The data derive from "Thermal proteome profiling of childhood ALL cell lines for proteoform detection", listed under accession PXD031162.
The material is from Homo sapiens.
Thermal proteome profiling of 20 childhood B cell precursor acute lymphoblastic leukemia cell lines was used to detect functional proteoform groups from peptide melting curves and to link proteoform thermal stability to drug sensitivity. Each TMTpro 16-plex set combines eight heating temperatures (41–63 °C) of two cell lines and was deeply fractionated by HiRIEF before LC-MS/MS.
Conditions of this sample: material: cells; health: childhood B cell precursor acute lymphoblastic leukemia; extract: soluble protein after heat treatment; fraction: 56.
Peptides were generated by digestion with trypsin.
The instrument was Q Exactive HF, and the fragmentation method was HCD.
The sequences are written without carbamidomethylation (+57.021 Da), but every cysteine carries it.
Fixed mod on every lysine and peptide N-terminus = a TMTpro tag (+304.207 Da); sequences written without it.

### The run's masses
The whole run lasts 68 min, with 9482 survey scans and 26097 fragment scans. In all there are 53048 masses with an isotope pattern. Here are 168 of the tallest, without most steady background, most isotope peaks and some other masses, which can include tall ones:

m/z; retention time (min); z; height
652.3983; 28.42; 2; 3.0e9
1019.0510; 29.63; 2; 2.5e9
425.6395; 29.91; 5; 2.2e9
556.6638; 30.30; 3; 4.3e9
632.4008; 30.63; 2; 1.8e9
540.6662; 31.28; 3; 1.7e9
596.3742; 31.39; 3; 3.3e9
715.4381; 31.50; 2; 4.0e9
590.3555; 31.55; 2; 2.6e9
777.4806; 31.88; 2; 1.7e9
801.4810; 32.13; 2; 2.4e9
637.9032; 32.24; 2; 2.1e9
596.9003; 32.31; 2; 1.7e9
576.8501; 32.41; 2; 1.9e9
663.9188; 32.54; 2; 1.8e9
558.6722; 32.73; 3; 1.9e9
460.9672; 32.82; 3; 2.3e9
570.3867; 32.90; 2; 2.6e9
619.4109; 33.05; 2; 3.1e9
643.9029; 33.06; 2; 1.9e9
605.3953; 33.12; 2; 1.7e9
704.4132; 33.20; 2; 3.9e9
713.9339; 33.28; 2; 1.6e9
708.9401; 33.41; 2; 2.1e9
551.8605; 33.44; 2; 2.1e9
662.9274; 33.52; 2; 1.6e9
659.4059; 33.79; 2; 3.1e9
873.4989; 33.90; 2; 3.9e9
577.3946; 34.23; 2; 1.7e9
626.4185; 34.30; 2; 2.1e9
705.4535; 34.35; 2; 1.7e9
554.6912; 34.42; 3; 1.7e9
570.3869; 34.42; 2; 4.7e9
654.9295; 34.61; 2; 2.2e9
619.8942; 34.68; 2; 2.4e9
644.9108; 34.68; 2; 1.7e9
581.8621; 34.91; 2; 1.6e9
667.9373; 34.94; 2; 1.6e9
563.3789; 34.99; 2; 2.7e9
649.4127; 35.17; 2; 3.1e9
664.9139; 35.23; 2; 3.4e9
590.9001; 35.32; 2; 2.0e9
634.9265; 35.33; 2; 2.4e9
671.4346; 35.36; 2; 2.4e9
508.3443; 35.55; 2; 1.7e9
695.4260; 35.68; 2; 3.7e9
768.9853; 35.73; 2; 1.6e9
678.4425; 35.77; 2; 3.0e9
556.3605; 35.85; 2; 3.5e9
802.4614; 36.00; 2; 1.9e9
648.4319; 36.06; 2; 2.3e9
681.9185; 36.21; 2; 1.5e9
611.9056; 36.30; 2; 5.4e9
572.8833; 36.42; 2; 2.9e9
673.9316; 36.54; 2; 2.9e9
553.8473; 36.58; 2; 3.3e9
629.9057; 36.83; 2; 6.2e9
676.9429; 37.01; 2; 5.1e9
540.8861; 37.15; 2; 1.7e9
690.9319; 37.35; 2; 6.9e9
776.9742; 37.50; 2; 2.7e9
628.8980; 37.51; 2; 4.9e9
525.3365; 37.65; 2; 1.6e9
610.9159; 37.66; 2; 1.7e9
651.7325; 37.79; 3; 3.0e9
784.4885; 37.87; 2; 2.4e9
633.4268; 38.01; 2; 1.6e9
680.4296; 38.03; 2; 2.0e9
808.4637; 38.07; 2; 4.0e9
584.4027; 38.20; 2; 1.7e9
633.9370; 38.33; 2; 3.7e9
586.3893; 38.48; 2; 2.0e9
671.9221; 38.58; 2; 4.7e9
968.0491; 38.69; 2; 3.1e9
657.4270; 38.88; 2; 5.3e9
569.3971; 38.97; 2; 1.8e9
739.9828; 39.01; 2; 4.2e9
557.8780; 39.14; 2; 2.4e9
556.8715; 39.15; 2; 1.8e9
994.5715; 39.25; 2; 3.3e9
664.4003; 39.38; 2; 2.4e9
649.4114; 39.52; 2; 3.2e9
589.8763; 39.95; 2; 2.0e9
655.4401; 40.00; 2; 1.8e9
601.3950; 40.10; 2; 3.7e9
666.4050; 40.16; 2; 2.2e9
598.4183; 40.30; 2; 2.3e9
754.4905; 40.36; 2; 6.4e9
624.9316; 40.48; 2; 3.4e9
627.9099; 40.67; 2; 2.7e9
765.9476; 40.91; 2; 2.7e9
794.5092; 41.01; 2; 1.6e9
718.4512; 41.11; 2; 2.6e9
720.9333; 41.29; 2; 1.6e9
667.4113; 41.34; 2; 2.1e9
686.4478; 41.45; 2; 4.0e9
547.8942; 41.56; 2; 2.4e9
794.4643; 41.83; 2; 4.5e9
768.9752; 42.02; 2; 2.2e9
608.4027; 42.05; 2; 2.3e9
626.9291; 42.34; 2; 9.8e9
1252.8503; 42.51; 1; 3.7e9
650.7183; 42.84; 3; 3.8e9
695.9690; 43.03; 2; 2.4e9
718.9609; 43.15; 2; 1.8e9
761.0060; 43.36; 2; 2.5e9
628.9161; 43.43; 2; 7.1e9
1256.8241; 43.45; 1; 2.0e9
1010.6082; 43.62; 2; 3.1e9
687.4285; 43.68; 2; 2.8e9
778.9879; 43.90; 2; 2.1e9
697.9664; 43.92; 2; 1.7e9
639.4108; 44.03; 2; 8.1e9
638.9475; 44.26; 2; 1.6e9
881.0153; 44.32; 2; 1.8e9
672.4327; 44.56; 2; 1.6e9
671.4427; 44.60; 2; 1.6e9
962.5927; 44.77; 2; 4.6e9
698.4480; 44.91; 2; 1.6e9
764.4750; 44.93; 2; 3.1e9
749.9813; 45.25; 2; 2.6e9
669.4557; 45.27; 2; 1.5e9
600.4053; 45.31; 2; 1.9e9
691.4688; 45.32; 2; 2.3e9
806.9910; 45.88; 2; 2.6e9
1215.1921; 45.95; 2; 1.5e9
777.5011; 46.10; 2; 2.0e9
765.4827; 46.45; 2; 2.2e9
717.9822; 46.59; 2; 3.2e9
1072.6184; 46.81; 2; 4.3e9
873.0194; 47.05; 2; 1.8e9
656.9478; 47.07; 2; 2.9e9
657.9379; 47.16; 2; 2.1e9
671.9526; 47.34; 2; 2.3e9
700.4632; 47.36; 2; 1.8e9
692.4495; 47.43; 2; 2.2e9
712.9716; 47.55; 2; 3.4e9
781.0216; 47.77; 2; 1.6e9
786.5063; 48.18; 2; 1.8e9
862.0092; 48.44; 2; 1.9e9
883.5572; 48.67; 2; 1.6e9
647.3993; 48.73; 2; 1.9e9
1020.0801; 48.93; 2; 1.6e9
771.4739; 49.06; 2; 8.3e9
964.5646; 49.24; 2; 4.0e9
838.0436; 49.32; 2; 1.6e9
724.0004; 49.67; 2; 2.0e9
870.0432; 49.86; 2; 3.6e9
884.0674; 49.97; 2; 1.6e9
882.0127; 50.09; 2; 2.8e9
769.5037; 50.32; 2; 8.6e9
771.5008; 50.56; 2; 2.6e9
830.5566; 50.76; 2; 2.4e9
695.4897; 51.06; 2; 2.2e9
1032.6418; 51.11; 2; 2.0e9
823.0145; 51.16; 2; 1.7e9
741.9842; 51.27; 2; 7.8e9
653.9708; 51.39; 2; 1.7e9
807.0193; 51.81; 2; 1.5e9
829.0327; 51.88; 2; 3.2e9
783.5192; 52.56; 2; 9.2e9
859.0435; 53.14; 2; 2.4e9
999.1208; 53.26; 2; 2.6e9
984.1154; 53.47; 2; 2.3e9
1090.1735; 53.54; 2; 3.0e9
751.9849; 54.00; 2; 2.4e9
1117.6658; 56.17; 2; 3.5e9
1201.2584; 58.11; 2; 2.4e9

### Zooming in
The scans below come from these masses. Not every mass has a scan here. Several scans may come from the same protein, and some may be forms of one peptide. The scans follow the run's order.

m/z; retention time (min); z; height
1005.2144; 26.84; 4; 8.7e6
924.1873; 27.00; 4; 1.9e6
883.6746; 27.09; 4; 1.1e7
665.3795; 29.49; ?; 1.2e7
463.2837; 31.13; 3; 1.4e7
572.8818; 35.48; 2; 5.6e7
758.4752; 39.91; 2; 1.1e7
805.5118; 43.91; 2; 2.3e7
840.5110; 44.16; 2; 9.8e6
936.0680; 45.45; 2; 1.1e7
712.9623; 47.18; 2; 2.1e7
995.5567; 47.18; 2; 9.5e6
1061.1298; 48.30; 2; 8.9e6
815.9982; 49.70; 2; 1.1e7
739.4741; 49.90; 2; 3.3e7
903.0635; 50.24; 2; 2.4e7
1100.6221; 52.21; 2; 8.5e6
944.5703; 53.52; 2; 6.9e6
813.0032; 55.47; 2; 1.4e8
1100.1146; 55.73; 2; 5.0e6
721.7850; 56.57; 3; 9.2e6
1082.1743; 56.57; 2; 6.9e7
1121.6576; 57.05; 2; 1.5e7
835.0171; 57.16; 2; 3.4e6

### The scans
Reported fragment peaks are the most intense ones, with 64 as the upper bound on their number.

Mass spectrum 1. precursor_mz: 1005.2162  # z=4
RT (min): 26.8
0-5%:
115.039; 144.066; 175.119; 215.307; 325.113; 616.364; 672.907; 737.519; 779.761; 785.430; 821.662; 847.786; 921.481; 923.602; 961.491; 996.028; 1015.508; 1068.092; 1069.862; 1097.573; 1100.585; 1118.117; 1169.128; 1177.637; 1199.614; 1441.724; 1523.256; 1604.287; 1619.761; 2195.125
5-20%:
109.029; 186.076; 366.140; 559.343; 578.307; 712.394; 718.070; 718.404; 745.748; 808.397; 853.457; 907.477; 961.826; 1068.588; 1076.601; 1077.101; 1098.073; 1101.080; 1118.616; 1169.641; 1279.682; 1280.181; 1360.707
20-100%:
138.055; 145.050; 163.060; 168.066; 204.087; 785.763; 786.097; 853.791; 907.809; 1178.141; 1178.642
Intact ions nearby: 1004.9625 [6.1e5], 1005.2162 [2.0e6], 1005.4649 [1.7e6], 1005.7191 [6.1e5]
Fragment matches:
175.119,y1 +R
578.307,y4 +FQQ
808.397,y6 +TE
921.481,y7 +I
737.519,b1 +K
923.602,b2 +W
559.343,b4++ +GH
616.364,b5++ +N
672.907,b6++ +I
138.055,oxonium HexNAc fragment
144.066,oxonium HexNAc fragment
168.066,oxonium HexNAc-2H2O
186.076,oxonium HexNAc-H2O
204.087,oxonium HexNAc
366.140,oxonium HexHexNAc
718.070,Y0+++
785.763,Y1+++
853.457,Y2+++
907.477,Y3+++
961.491,Y4+++
1015.508,Y5+++
1076.601,Y0++
1178.141,Y1++
1279.682,Y2++
1360.707,Y3++
1441.724,Y4++
718.404,Y0+++ iso1
786.097,Y1+++ iso1
853.791,Y2+++ iso1
907.809,Y3+++ iso1
961.826,Y4+++ iso1
1077.101,Y0++ iso1
1178.642,Y1++ iso1
1280.181,Y2++ iso1
Likeliest peptide: KWGHN[Glycan:HexNAc2Hex9]ITEFQQR via the M+1 peak - 90%

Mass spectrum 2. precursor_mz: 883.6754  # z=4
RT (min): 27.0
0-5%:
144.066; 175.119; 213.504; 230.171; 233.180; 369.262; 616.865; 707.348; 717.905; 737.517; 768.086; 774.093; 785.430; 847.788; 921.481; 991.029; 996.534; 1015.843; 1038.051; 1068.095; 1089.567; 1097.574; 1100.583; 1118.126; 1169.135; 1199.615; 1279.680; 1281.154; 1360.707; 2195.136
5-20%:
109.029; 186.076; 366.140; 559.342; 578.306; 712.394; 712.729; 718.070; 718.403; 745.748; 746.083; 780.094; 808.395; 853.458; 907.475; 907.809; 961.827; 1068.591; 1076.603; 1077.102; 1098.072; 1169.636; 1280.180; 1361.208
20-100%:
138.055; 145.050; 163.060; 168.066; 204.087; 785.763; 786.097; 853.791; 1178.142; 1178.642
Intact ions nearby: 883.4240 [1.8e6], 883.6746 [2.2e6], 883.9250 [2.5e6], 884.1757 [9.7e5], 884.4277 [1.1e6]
Fragment matches:
175.119,y1 +R
578.306,y4 +FQQ
707.348,y5 +E
808.395,y6 +T
921.481,y7 +I
737.517,b1 +K
369.262,b1++
559.342,b4++ +WGH
138.055,oxonium HexNAc fragment
144.066,oxonium HexNAc fragment
168.066,oxonium HexNAc-2H2O
186.076,oxonium HexNAc-H2O
204.087,oxonium HexNAc
366.140,oxonium HexHexNAc
718.070,Y0+++
785.763,Y1+++
853.458,Y2+++
907.475,Y3+++
1076.603,Y0++
1178.142,Y1++
1279.680,Y2++
1360.707,Y3++
718.403,Y0+++ iso1
786.097,Y1+++ iso1
853.791,Y2+++ iso1
907.809,Y3+++ iso1
1077.102,Y0++ iso1
1178.642,Y1++ iso1
1280.180,Y2++ iso1
1361.208,Y3++ iso1
Likeliest peptide: KWGHN[Glycan:HexNAc2Hex6]ITEFQQR via the M+1 peak - 90%

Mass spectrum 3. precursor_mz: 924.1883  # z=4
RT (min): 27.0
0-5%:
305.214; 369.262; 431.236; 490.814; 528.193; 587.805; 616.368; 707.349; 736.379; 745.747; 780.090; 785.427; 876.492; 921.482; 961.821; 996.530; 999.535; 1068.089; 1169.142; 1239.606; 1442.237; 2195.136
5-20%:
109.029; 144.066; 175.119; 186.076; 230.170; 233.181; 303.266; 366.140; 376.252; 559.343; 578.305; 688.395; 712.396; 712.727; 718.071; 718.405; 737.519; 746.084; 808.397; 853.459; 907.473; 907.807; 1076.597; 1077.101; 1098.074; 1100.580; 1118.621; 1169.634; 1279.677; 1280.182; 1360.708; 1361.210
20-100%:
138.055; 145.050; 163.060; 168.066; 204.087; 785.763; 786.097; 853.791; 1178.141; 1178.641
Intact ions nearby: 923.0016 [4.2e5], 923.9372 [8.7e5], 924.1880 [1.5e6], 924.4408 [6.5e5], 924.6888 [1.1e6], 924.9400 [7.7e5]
Fragment matches:
175.119,y1 +R
431.236,y3 +QQ
578.305,y4 +F
707.349,y5 +E
808.397,y6 +T
921.482,y7 +I
737.519,b1 +K
369.262,b1++
490.814,b3++ +WG
559.343,b4++ +H
616.368,b5++ +N
138.055,oxonium HexNAc fragment
144.066,oxonium HexNAc fragment
168.066,oxonium HexNAc-2H2O
186.076,oxonium HexNAc-H2O
204.087,oxonium HexNAc
366.140,oxonium HexHexNAc
528.193,oxonium Hex2HexNAc
718.071,Y0+++
785.763,Y1+++
853.459,Y2+++
907.473,Y3+++
1076.597,Y0++
1178.141,Y1++
1279.677,Y2++
1360.708,Y3++
305.214,whole tag
718.405,Y0+++ iso1
786.097,Y1+++ iso1
853.791,Y2+++ iso1
907.807,Y3+++ iso1
1077.101,Y0++ iso1
1178.641,Y1++ iso1
1280.182,Y2++ iso1
1361.210,Y3++ iso1
Likeliest peptide: KWGHN[Glycan:HexNAc2Hex7]ITEFQQR via the M+1 peak - 90%

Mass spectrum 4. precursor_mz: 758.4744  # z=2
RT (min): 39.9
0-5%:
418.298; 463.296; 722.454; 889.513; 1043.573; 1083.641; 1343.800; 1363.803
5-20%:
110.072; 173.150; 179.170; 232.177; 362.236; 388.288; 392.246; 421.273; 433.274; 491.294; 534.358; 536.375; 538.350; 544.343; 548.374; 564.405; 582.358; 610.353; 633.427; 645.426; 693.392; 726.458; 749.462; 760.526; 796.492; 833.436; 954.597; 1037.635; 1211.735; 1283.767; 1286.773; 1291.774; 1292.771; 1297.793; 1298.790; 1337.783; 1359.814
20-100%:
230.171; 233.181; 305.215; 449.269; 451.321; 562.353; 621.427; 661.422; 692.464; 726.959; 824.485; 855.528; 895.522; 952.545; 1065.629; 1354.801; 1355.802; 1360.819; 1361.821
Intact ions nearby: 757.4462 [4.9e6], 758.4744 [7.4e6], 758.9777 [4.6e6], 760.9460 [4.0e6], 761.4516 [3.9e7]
Fragment matches:
451.321,y1 +K
564.405,y2 +I
621.427,y3 +G
692.464,y4 +A
855.528,y5 +Y
954.597,y6 +V
362.236,b1 +G
449.269,b2 +S
562.353,b3 +L
661.422,b4 +V
824.485,b5 +Y
895.522,b6 +A
952.545,b7 +G
1065.629,b8 +I
544.343,b3-H2O
421.273,a2
534.358,a3
633.427,a4
796.492,a5
1037.635,a8
749.462,parent-H2O++
305.215,whole tag
Likeliest peptide: GSLVYAGIK - 99%

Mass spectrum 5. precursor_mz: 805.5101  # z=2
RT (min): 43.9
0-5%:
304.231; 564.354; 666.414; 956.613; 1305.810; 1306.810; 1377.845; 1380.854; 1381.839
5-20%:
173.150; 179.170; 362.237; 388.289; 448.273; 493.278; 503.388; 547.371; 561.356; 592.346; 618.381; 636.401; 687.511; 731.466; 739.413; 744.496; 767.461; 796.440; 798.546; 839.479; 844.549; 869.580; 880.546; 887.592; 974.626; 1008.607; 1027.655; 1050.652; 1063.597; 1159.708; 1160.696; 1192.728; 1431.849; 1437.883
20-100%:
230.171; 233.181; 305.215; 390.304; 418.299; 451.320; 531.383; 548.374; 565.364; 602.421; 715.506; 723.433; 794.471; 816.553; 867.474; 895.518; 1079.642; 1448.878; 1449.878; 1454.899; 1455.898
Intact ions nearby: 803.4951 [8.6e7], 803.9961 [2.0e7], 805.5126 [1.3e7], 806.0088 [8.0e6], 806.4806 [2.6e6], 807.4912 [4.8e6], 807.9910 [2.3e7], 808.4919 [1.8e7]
Fragment matches:
451.320,y1 +K
565.364,y2 +N
636.401,y3 +A
723.433,y4 +S
794.471,y5 +A
895.518,y6 +T
1008.607,y7 +L
1079.642,y8 +A
1192.728,y9 +I
418.299,b1 +L
531.383,b2 +I
602.421,b3 +A
715.506,b4 +L
816.553,b5 +T
887.592,b6 +A
974.626,b7 +S
1159.708,b9 +AN
798.546,b5-H2O
869.580,b6-H2O
956.613,b7-H2O
1027.655,b8-H2O
390.304,a1
503.388,a2
687.511,a4
305.215,whole tag
Likeliest peptide: LIALTASANK - 99%
Likely co-fragmented peptide: GMVFGAPVPK, 2+, precursor 805.98. Ions: b2 493.278, y2 548.374, b3 592.346, b4 739.413, y4 744.496, b5 796.440, b6 867.474, b8 1063.597

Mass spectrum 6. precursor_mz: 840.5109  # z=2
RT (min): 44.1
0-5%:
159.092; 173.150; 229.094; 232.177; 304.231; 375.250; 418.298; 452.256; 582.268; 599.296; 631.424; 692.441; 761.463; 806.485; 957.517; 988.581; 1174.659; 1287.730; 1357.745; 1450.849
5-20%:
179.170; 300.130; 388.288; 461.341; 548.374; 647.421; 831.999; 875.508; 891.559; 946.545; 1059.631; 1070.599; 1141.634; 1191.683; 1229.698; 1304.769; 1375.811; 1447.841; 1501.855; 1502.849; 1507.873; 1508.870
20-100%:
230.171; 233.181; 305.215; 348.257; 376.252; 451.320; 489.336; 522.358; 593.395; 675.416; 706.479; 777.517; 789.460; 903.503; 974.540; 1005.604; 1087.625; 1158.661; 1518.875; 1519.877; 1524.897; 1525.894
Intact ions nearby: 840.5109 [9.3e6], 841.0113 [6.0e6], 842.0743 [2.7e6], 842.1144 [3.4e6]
Fragment matches:
451.320,y1 +K
522.358,y2 +A
593.395,y3 +A
706.479,y4 +L
777.517,y5 +A
891.559,y6 +N
1005.604,y7 +N
1191.683,y8 +W
1304.769,y9 +L
376.252,b1 +A
489.336,b2 +L
675.416,b3 +W
789.460,b4 +N
903.503,b5 +N
974.540,b6 +A
1087.625,b7 +L
1158.661,b8 +A
1229.698,b9 +A
988.581,y7-NH3
1174.659,y8-NH3
1287.730,y9-NH3
957.517,b6-NH3
1070.599,b7-NH3
1141.634,b8-NH3
348.257,a1
461.341,a2
647.421,a3
761.463,a4
875.508,a5
946.545,a6
1059.631,a7
831.999,parent-NH3++
229.094,int. NN
300.130,int. NNA
159.092,immonium W
305.215,whole tag
Likeliest peptide: ALWNNALAAK - 99%

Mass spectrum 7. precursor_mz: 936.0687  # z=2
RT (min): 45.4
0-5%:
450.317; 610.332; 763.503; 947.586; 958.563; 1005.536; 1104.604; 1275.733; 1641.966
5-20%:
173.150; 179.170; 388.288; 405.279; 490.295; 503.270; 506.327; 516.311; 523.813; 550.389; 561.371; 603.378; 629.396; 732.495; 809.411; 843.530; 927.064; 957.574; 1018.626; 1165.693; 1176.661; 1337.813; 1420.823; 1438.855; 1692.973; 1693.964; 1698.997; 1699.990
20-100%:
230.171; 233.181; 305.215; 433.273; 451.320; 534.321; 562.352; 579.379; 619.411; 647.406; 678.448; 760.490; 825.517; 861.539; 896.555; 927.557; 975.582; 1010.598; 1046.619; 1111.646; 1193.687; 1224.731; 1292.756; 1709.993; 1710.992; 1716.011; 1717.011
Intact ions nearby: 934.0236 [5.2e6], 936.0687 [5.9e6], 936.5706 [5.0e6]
Fragment matches:
451.320,y1 +K
579.379,y2 +Q
678.448,y3 +V
825.517,y4 +F
896.555,y5 +A
1010.598,y6 +N
1111.646,y7 +T
1224.731,y8 +L
1337.813,y9 +L
1438.855,y10 +T
433.273,b1 +Q
534.321,b2 +T
647.406,b3 +L
760.490,b4 +L
861.539,b5 +T
975.582,b6 +N
1046.619,b7 +A
1193.687,b8 +F
1292.756,b9 +V
1420.823,b10 +Q
561.371,y2-H2O
562.352,y2-NH3
516.311,b2-H2O
629.396,b3-H2O
843.530,b5-H2O
957.574,b6-H2O
958.563,b6-NH3
1176.661,b8-NH3
1275.733,b9-NH3
405.279,a1
506.327,a2
619.411,a3
732.495,a4
947.586,a6
1018.626,a7
1165.693,a8
927.064,parent-H2O++
927.557,parent-NH3++
305.215,whole tag
Likeliest peptide: QTLLTNAFVQK - 99%

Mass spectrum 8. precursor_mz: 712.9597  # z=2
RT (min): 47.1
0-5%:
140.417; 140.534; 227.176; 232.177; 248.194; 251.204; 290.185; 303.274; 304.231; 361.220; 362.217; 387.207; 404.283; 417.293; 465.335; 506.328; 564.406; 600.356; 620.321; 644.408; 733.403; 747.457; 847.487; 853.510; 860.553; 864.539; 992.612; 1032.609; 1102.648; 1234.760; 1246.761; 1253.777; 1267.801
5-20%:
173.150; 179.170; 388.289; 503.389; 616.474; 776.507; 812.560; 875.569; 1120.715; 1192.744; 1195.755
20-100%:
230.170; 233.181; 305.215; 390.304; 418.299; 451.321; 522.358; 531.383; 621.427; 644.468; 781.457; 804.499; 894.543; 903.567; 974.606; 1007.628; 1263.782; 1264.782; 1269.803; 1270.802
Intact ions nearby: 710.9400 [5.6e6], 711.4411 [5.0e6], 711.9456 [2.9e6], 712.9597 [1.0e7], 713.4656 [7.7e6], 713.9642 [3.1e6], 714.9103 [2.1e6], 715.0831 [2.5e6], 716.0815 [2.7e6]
Fragment matches:
451.321,y1 +K
522.358,y2 +A
621.427,y3 +V
781.457,y4 +C
894.543,y5 +L
1007.628,y6 +L
418.299,b1 +L
531.383,b2 +L
644.468,b3 +L
804.499,b4 +C
903.567,b5 +V
974.606,b6 +A
390.304,a1
503.389,a2
616.474,a3
776.507,a4
875.569,a5
227.176,int. LL
387.207,int. LLC
305.215,whole tag
Likeliest peptide: LLLCVAK - 99%

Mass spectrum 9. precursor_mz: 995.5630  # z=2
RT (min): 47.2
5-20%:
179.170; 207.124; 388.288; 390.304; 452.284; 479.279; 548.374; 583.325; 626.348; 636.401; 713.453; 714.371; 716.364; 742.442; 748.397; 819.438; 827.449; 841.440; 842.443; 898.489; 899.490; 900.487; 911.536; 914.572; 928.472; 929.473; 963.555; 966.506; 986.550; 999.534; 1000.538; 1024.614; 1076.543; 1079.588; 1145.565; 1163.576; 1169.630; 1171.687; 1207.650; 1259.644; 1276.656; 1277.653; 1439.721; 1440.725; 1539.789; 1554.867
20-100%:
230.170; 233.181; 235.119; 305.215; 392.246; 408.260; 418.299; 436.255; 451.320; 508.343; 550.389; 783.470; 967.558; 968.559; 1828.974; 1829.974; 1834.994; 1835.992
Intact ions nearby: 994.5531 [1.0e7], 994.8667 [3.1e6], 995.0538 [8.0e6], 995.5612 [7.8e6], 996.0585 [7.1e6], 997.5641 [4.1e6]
Fragment matches:
451.320,y1 +K
508.343,y2 +G
636.401,y3 +Q
783.470,y4 +F
911.536,y5 +Q
1024.614,y6 +L
1171.687,y7 +F
1554.867,y11
436.255,b1 +M
748.397,b4 +PSQ
819.438,b5 +A
966.506,b6 +F
1079.588,b7 +L
1207.650,b8 +Q
1539.789,b11 +FQG
408.260,a1
986.550,parent-H2O++
305.215,whole tag
Likeliest peptide: MPSQAFLQFQGK - 99%

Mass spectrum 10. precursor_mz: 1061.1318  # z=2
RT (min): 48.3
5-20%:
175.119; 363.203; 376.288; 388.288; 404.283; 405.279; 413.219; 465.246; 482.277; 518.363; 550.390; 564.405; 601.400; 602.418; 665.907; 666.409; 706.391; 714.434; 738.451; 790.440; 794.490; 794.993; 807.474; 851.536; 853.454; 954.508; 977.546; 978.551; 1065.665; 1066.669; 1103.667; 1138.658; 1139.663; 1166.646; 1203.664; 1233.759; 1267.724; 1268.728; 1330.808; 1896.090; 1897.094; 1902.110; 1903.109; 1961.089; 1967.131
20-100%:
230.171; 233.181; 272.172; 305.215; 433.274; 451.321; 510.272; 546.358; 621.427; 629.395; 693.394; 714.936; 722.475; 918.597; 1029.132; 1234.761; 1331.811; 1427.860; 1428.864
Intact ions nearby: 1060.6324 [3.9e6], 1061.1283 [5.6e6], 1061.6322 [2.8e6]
Fragment matches: no assignments
Likeliest peptide: none found

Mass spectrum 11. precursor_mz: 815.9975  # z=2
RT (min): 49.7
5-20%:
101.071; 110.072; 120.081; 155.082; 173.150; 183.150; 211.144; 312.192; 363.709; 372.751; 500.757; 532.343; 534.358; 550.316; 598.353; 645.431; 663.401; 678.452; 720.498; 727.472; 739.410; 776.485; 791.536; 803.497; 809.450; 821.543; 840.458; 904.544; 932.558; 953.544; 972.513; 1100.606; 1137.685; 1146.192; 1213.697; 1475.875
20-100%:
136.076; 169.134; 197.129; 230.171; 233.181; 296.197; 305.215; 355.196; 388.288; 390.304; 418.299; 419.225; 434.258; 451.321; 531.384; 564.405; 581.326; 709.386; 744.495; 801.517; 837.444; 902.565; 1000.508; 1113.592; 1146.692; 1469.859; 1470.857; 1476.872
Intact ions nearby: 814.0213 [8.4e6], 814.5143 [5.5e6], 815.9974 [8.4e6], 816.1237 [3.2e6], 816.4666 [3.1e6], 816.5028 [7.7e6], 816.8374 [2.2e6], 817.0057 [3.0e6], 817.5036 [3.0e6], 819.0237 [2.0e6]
Fragment matches:
451.321,y1 +K
739.410,y3 +CQ
840.458,y4 +T
953.544,y5 +L
1100.606,y6 +F
1213.697,y7 +L
418.299,b1 +L
531.384,b2 +L
678.452,b3 +F
791.536,b4 +L
390.304,a1
101.071,immonium Q
120.081,immonium F
305.215,whole tag
Likeliest peptide: LLFLTCQK - 99%

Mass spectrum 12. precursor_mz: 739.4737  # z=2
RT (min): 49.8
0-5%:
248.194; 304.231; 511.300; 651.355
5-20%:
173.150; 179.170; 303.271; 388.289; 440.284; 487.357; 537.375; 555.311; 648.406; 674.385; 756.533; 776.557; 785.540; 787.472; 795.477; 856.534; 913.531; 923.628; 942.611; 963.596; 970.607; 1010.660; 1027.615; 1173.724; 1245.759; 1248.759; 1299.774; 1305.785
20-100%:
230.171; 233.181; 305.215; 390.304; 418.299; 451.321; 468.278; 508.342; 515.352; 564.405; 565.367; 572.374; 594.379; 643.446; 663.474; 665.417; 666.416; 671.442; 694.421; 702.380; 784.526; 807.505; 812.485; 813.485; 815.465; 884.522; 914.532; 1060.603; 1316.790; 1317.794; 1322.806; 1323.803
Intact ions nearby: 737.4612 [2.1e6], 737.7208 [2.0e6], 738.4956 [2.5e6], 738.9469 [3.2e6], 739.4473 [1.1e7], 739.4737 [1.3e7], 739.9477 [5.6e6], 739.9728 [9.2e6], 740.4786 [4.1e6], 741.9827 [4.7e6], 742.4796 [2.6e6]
Fragment matches:
451.321,y1 +K
564.405,y2 +L
663.474,y3 +V
776.557,y4 +L
923.628,y5 +F
1010.660,y6 +S
468.278,b1 +Y
555.311,b2 +S
702.380,b3 +F
815.465,b4 +L
914.532,b5 +V
1027.615,b6 +L
440.284,a1
674.385,a3
787.472,a4
305.215,whole tag
Likeliest peptide: YSFLVLK - 90%
Likely co-fragmented peptide: PLGVIWGK, 2+, precursor 739.47. Ions: y2 508.342, b2 515.352, b3 572.374, b4 671.442, y3 694.421, b5 784.526, y4 807.505, y6 963.596, b6 970.607

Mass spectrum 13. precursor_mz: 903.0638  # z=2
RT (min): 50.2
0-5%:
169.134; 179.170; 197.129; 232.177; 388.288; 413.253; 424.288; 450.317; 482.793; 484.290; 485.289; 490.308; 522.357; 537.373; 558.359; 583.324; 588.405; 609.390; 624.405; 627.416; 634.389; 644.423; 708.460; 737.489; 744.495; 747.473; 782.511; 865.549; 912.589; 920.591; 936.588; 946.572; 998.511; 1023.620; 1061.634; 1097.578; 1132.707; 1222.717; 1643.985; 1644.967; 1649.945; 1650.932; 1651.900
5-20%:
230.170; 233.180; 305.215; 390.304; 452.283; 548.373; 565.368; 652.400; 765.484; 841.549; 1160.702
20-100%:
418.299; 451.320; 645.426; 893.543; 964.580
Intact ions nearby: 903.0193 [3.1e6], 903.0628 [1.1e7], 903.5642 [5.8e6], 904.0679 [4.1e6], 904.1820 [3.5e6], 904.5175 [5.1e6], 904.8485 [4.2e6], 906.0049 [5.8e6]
Fragment matches:
451.320,y1 +K
548.373,y2 +P
645.426,y3 +P
744.495,y4 +V
841.549,y5 +P
912.589,y6 +A
418.299,b1 +L
565.368,b2 +F
652.400,b3 +S
765.484,b4 +L
893.543,b5 +Q
964.580,b6 +A
1061.634,b7 +P
1160.702,b8 +V
627.416,y3-H2O
1023.620,y7-NH3
634.389,b3-H2O
747.473,b4-H2O
946.572,b6-H2O
390.304,a1
537.373,a2
624.405,a3
737.489,a4
865.549,a5
936.588,a6
1132.707,a8
169.134,int. PV-CO
197.129,int. PV
305.215,whole tag
Likeliest peptide: LFSLQAPVPPK - 99%

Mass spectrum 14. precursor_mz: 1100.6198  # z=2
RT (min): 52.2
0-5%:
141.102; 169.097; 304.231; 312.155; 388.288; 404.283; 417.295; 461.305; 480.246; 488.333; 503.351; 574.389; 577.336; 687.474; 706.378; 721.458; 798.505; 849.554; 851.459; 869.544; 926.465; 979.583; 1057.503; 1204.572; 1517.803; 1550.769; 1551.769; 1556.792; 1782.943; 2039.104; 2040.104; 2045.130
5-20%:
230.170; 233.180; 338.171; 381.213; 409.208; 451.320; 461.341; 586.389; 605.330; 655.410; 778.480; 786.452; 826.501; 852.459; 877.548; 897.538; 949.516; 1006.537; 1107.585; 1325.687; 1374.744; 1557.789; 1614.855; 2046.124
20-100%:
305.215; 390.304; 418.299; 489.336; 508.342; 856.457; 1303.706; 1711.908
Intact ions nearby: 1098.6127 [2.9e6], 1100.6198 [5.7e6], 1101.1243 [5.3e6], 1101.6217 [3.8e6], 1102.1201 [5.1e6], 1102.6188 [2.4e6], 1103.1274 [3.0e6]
Fragment matches:
451.320,y1 +K
508.342,y2 +G
655.410,y3 +F
786.452,y4 +M
949.516,y5 +Y
1006.537,y6 +G
1107.585,y7 +T
1517.803,y11
1614.855,y12 +P
1711.908,y13 +P
856.457,y13++
1782.943,y14 +A
418.299,b1 +I
489.336,b2 +A
586.389,b3 +P
390.304,a1
461.341,a2
141.102,int. AP-CO
169.097,int. AP
605.330,int. PPEAPI
305.215,whole tag
Likeliest peptide: IAPPEAPITGYMFGK - 99%

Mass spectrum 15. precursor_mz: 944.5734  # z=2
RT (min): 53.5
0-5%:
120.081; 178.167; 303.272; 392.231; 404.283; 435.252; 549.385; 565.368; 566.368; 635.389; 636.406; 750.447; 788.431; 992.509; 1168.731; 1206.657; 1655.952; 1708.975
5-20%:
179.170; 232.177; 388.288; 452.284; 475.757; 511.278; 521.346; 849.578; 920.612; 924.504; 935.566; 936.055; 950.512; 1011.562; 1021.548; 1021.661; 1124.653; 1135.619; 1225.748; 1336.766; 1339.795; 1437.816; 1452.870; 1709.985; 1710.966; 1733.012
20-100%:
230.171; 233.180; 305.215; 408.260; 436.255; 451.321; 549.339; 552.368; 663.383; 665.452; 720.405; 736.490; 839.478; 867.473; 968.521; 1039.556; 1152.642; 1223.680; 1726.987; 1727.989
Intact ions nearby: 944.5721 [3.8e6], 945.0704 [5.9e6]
Fragment matches:
451.321,y1 +K
552.368,y2 +T
665.452,y3 +L
736.490,y4 +A
849.578,y5 +L
920.612,y6 +A
1021.661,y7 +T
1168.731,y8 +F
1225.748,y9 +G
1339.795,y10 +N
1452.870,y11 +I
436.255,b1 +M
549.339,b2 +I
663.383,b3 +N
720.405,b4 +G
867.473,b5 +F
968.521,b6 +T
1039.556,b7 +A
1152.642,b8 +L
1223.680,b9 +A
1336.766,b10 +L
1437.816,b11 +T
950.512,b6-H2O
1021.548,b7-H2O
1135.619,b8-NH3
1206.657,b9-NH3
408.260,a1
521.346,a2
635.389,a3
839.478,a5
1011.562,a7
1124.653,a8
935.566,parent-H2O++
936.055,parent-NH3++
120.081,immonium F
305.215,whole tag
Likeliest peptide: MINGFTALALTK - 90%

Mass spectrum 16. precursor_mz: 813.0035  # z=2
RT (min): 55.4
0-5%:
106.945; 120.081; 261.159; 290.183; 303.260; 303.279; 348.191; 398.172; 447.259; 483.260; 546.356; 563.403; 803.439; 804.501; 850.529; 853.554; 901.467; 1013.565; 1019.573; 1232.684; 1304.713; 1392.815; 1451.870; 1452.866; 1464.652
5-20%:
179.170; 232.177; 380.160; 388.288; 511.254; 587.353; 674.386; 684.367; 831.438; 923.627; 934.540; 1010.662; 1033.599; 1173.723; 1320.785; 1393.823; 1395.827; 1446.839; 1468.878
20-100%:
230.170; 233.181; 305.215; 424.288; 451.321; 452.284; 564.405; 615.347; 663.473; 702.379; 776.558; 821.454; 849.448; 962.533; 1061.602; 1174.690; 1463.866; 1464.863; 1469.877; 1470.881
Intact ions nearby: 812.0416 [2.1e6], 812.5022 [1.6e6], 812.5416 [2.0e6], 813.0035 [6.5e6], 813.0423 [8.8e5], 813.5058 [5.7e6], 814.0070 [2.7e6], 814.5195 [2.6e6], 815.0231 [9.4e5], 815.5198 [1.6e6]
Compared with scan 12, this peptide measures about 147.06 Da heavier. Shared peaks include that scan's y1, y2, y3, y4, y5 and y6. Shifted by that mass: that scan's b1 to 615.347 (b2 here), b2 to 702.379 (b3 here), b3 to 849.448 (b4 here), b4 to 962.533 (b5 here), b5 to 1061.602 (b6 here).
Fragment matches:
451.321,y1 +K
564.405,y2 +L
663.473,y3 +V
776.558,y4 +L
923.627,y5 +F
1010.662,y6 +S
1173.723,y7 +Y
452.284,b1 +F
615.347,b2 +Y
702.379,b3 +S
849.448,b4 +F
962.533,b5 +L
1061.602,b6 +V
1174.690,b7 +L
684.367,b3-H2O
831.438,b4-H2O
424.288,a1
674.386,a3
821.454,a4
934.540,a5
261.159,int. FL
348.191,int. SFL
380.160,int. YSF-H2O
398.172,int. YSF
447.259,int. SFLV
511.254,int. YSFL
120.081,immonium F
305.215,whole tag
Likeliest peptide: FYSFLVLK - 99%

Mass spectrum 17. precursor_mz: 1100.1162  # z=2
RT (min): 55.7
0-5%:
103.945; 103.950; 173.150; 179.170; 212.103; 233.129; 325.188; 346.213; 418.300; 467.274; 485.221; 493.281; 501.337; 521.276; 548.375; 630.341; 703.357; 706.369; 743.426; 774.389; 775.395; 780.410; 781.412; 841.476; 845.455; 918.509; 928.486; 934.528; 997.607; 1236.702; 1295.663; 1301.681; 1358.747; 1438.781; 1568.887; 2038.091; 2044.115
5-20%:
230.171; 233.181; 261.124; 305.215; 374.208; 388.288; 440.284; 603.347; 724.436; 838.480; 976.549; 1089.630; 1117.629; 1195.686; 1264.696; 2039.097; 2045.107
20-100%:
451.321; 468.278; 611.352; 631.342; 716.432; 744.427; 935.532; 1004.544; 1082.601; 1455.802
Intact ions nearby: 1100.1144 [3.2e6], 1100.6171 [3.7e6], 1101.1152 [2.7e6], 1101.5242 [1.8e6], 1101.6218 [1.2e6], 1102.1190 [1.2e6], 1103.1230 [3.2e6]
Fragment matches:
451.321,y1 +K
611.352,y2 +C
724.436,y3 +I
838.480,y4 +N
935.532,y5 +P
1082.601,y6 +F
1195.686,y7 +I
1358.747,y8 +Y
1455.802,y9 +P
1568.887,y10 +L
468.278,b1 +Y
631.342,b2 +Y
744.427,b3 +L
841.476,b4 +P
1004.544,b5 +Y
1117.629,b6 +I
1264.696,b7 +F
918.509,y5-NH3
1438.781,y9-NH3
440.284,a1
603.347,a2
716.432,a3
976.549,a5
1089.630,a6
1236.702,a7
212.103,int. PN
233.129,int. PY-CO
261.124,int. PY
325.188,int. PNI
374.208,int. YLP
485.221,int. PNIC
521.276,int. PYIF
305.215,whole tag
Likeliest peptide: YYLPYIFPNICK - 99%

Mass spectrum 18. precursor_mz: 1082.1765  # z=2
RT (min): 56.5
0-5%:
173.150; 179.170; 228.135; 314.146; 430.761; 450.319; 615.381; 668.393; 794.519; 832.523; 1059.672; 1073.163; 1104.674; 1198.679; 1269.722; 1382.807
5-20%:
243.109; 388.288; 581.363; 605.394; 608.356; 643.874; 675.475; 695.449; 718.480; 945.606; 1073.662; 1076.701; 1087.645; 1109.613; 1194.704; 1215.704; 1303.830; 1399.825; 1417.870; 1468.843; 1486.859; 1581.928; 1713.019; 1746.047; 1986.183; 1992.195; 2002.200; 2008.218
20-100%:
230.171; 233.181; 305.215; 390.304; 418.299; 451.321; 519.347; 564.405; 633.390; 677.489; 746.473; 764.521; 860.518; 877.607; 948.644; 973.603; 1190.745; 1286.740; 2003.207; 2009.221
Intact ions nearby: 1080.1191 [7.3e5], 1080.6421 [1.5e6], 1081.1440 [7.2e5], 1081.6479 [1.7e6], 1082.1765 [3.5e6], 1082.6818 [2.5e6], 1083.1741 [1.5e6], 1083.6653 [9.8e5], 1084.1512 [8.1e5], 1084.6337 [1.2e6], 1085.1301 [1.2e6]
Fragment matches:
451.321,y1 +K
564.405,y2 +L
677.489,y3 +I
764.521,y4 +S
877.607,y5 +L
948.644,y6 +A
1076.701,y7 +Q
1190.745,y8 +N
1303.830,y9 +I
1417.870,y10 +N
1746.047,y13 +TNI
418.299,b1 +I
519.347,b2 +T
633.390,b3 +N
746.473,b4 +I
860.518,b5 +N
973.603,b6 +I
1087.645,b7 +N
1215.704,b8 +Q
1286.740,b9 +A
1399.825,b10 +L
1486.859,b11 +S
1713.019,b13 +IL
1059.672,y7-NH3
615.381,b3-H2O
1198.679,b8-NH3
1269.722,b9-NH3
1382.807,b10-NH3
1468.843,b11-H2O
1581.928,b12-H2O
390.304,a1
605.394,a3
718.480,a4
832.523,a5
945.606,a6
1073.163,parent-H2O++
1073.662,parent-NH3++
228.135,int. NI
243.109,int. NQ
314.146,int. NQA
305.215,whole tag
Likeliest peptide: ITNININQALSILK - 99%

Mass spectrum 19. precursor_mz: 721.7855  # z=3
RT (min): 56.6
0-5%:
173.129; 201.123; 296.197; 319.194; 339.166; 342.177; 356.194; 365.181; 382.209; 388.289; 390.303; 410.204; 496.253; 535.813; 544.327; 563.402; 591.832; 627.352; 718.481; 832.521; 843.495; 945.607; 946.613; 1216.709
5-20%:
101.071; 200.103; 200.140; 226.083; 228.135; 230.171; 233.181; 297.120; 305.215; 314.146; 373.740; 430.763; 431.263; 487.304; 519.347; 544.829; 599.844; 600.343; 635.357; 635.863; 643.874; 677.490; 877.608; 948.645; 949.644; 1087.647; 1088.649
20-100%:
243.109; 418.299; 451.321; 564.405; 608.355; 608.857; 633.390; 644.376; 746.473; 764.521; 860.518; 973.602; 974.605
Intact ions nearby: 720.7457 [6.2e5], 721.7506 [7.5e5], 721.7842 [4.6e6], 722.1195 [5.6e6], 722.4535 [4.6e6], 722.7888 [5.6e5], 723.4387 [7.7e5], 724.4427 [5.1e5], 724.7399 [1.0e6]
The same neutral mass as scan 18, in a different charge state and at about the same time. Recurring here: that scan's b6, b7, y1, y2, y3, y4, y5 and y6.
Fragment matches:
451.321,y1 +K
564.405,y2 +L
677.490,y3 +I
764.521,y4 +S
877.608,y5 +L
948.645,y6 +A
418.299,b1 +I
519.347,b2 +T
633.390,b3 +N
746.473,b4 +I
860.518,b5 +N
973.602,b6 +I
1087.647,b7 +N
843.495,b5-NH3
390.303,a1
718.481,a4
832.521,a5
945.607,a6
173.129,int. LS-CO
200.103,int. QA
200.140,int. NI-CO
201.123,int. LS
228.135,int. NI
243.109,int. NQ
314.146,int. NQA
342.177,int. NIN
356.194,int. INQ
101.071,immonium Q
305.215,whole tag
949.644,y6 iso1
974.605,b6 iso1
Likeliest peptide: ITNININQALSILK - 99%

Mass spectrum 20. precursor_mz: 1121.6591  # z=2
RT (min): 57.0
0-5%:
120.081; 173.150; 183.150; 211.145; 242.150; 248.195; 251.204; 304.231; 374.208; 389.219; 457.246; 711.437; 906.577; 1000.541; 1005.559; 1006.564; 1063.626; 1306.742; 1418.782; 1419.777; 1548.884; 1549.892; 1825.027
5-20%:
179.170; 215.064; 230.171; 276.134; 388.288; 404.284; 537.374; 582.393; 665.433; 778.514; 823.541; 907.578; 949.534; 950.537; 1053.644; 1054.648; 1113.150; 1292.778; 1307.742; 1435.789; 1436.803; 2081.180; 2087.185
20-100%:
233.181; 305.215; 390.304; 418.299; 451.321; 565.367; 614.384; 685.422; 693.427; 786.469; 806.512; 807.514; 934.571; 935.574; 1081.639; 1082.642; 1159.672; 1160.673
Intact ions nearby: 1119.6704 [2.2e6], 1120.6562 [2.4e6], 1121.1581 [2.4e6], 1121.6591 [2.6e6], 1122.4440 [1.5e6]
Fragment matches:
451.321,y1 +K
614.384,y2 +Y
685.422,y3 +A
786.469,y4 +T
949.534,y5 +Y
1159.672,y7 +PL
1306.742,y8 +F
418.299,b1 +I
565.367,b2 +F
693.427,b3 +Q
806.512,b4 +I
934.571,b5 +Q
1081.639,b6 +F
1063.626,b6-H2O
1160.673,b7-H2O
390.304,a1
537.374,a2
665.433,a3
778.514,a4
906.577,a5
1053.644,a6
183.150,int. PL-CO
211.145,int. PL
242.150,int. QI
276.134,int. FQ
374.208,int. PLY
389.219,int. FQI
120.081,immonium F
305.215,whole tag
807.514,b4 iso1
907.578,a5 iso1
935.574,b5 iso1
950.537,y5 iso1
1054.648,a6 iso1
1082.642,b6 iso1
1307.742,y8 iso1
Likeliest peptide: IFQIQFPLYTAYK via the M+2 peak - 99%

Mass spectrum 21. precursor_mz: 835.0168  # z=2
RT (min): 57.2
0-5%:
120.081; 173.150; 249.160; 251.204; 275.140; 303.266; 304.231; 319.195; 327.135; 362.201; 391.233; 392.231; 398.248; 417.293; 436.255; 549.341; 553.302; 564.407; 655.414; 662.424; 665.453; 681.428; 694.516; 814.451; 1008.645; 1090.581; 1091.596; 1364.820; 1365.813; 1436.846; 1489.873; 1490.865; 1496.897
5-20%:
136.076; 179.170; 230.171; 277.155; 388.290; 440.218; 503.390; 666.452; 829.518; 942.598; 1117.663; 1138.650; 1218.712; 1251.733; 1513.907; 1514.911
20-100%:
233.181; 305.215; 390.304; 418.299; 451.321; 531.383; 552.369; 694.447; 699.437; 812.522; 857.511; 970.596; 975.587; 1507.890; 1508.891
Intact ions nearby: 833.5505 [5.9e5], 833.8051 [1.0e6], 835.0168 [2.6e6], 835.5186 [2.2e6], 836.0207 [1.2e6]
Fragment matches:
451.321,y1 +K
552.369,y2 +T
699.437,y3 +F
812.522,y4 +I
975.587,y5 +Y
1138.650,y6 +Y
1251.733,y7 +L
418.299,b1 +I
531.383,b2 +L
694.447,b3 +Y
857.511,b4 +Y
970.596,b5 +I
1117.663,b6 +F
1218.712,b7 +T
681.428,y3-H2O
398.248,y4-NH3++
390.304,a1
503.390,a2
666.452,a3
829.518,a4
942.598,a5
249.160,int. LY-CO
277.155,int. LY
327.135,int. YY
440.218,int. LYY
553.302,int. LYYI
120.081,immonium F
136.076,immonium Y
305.215,whole tag
Likeliest peptide: ILYYIFTK - 99%

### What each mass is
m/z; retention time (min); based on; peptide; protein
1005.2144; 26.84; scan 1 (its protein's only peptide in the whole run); KWGHN[Glycan:HexNAc2Hex9]ITEFQQR via the M+1 peak; ERO1A (rests on one peptide)
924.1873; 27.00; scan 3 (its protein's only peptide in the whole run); KWGHN[Glycan:HexNAc2Hex7]ITEFQQR via the M+1 peak; ERO1A (rests on one peptide)
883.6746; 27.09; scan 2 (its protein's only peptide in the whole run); KWGHN[Glycan:HexNAc2Hex6]ITEFQQR via the M+1 peak; ERO1A (rests on one peptide)
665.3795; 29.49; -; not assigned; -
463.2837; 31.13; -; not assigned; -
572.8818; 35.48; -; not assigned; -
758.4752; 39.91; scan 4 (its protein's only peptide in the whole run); GSLVYAGIK; MIOS (rests on one peptide)
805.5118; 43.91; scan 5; LIALTASANK; KNTC1
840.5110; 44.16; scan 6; ALWNNALAAK; USP34
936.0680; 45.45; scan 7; QTLLTNAFVQK; KNTC1
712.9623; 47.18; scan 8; LLLCVAK; USP34
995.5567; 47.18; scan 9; MPSQAFLQFQGK; RALGAPA1
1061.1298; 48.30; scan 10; not assigned; -
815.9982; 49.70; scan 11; LLFLTCQK; KNTC1
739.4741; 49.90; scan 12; YSFLVLK; RAD21L1 (or a close relative)
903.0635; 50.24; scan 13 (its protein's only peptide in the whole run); LFSLQAPVPPK; ENGASE (rests on one peptide)
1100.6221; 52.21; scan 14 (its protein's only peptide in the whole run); IAPPEAPITGYMFGK; PARP2 (rests on one peptide)
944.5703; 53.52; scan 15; MINGFTALALTK; ADSS2
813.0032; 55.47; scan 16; FYSFLVLK; RAD21L1 (or a close relative)
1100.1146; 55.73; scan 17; YYLPYIFPNICK; RALGAPA1
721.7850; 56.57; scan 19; ITNININQALSILK; KNTC1
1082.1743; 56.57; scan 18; ITNININQALSILK; KNTC1
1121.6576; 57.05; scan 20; IFQIQFPLYTAYK via the M+2 peak; USP34
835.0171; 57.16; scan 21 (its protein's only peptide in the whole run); ILYYIFTK; LENG8 (rests on one peptide)

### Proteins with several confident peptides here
- Scans 5, 7, 11, 18 and 19: 4 peptides of Kinetochore-associated protein 1 (KNTC1, P50748). These scans cover residues 117-127, 319-328, 1102-1109 and 1544-1557 of its 2209 residues.
- Scans 6, 8 and 20: 3 peptides of Ubiquitin carboxyl-terminal hydrolase 34 (USP34, Q70CQ2). These scans cover residues 157-176 and 470-479 of its 3546 residues.
- Scans 9 and 17: 2 peptides of Ral GTPase-activating protein subunit alpha-1 (RALGAPA1, Q6GYQ0). These scans cover residues 247-258 and 596-607 of its 2036 residues.
- Scans 12 and 16: 2 peptides of Double-strand-break repair protein rad21-like protein 1 (RAD21L1, Q9H4I0). These scans cover residues 522-529 of its 556 residues. Each could also come from a close relative.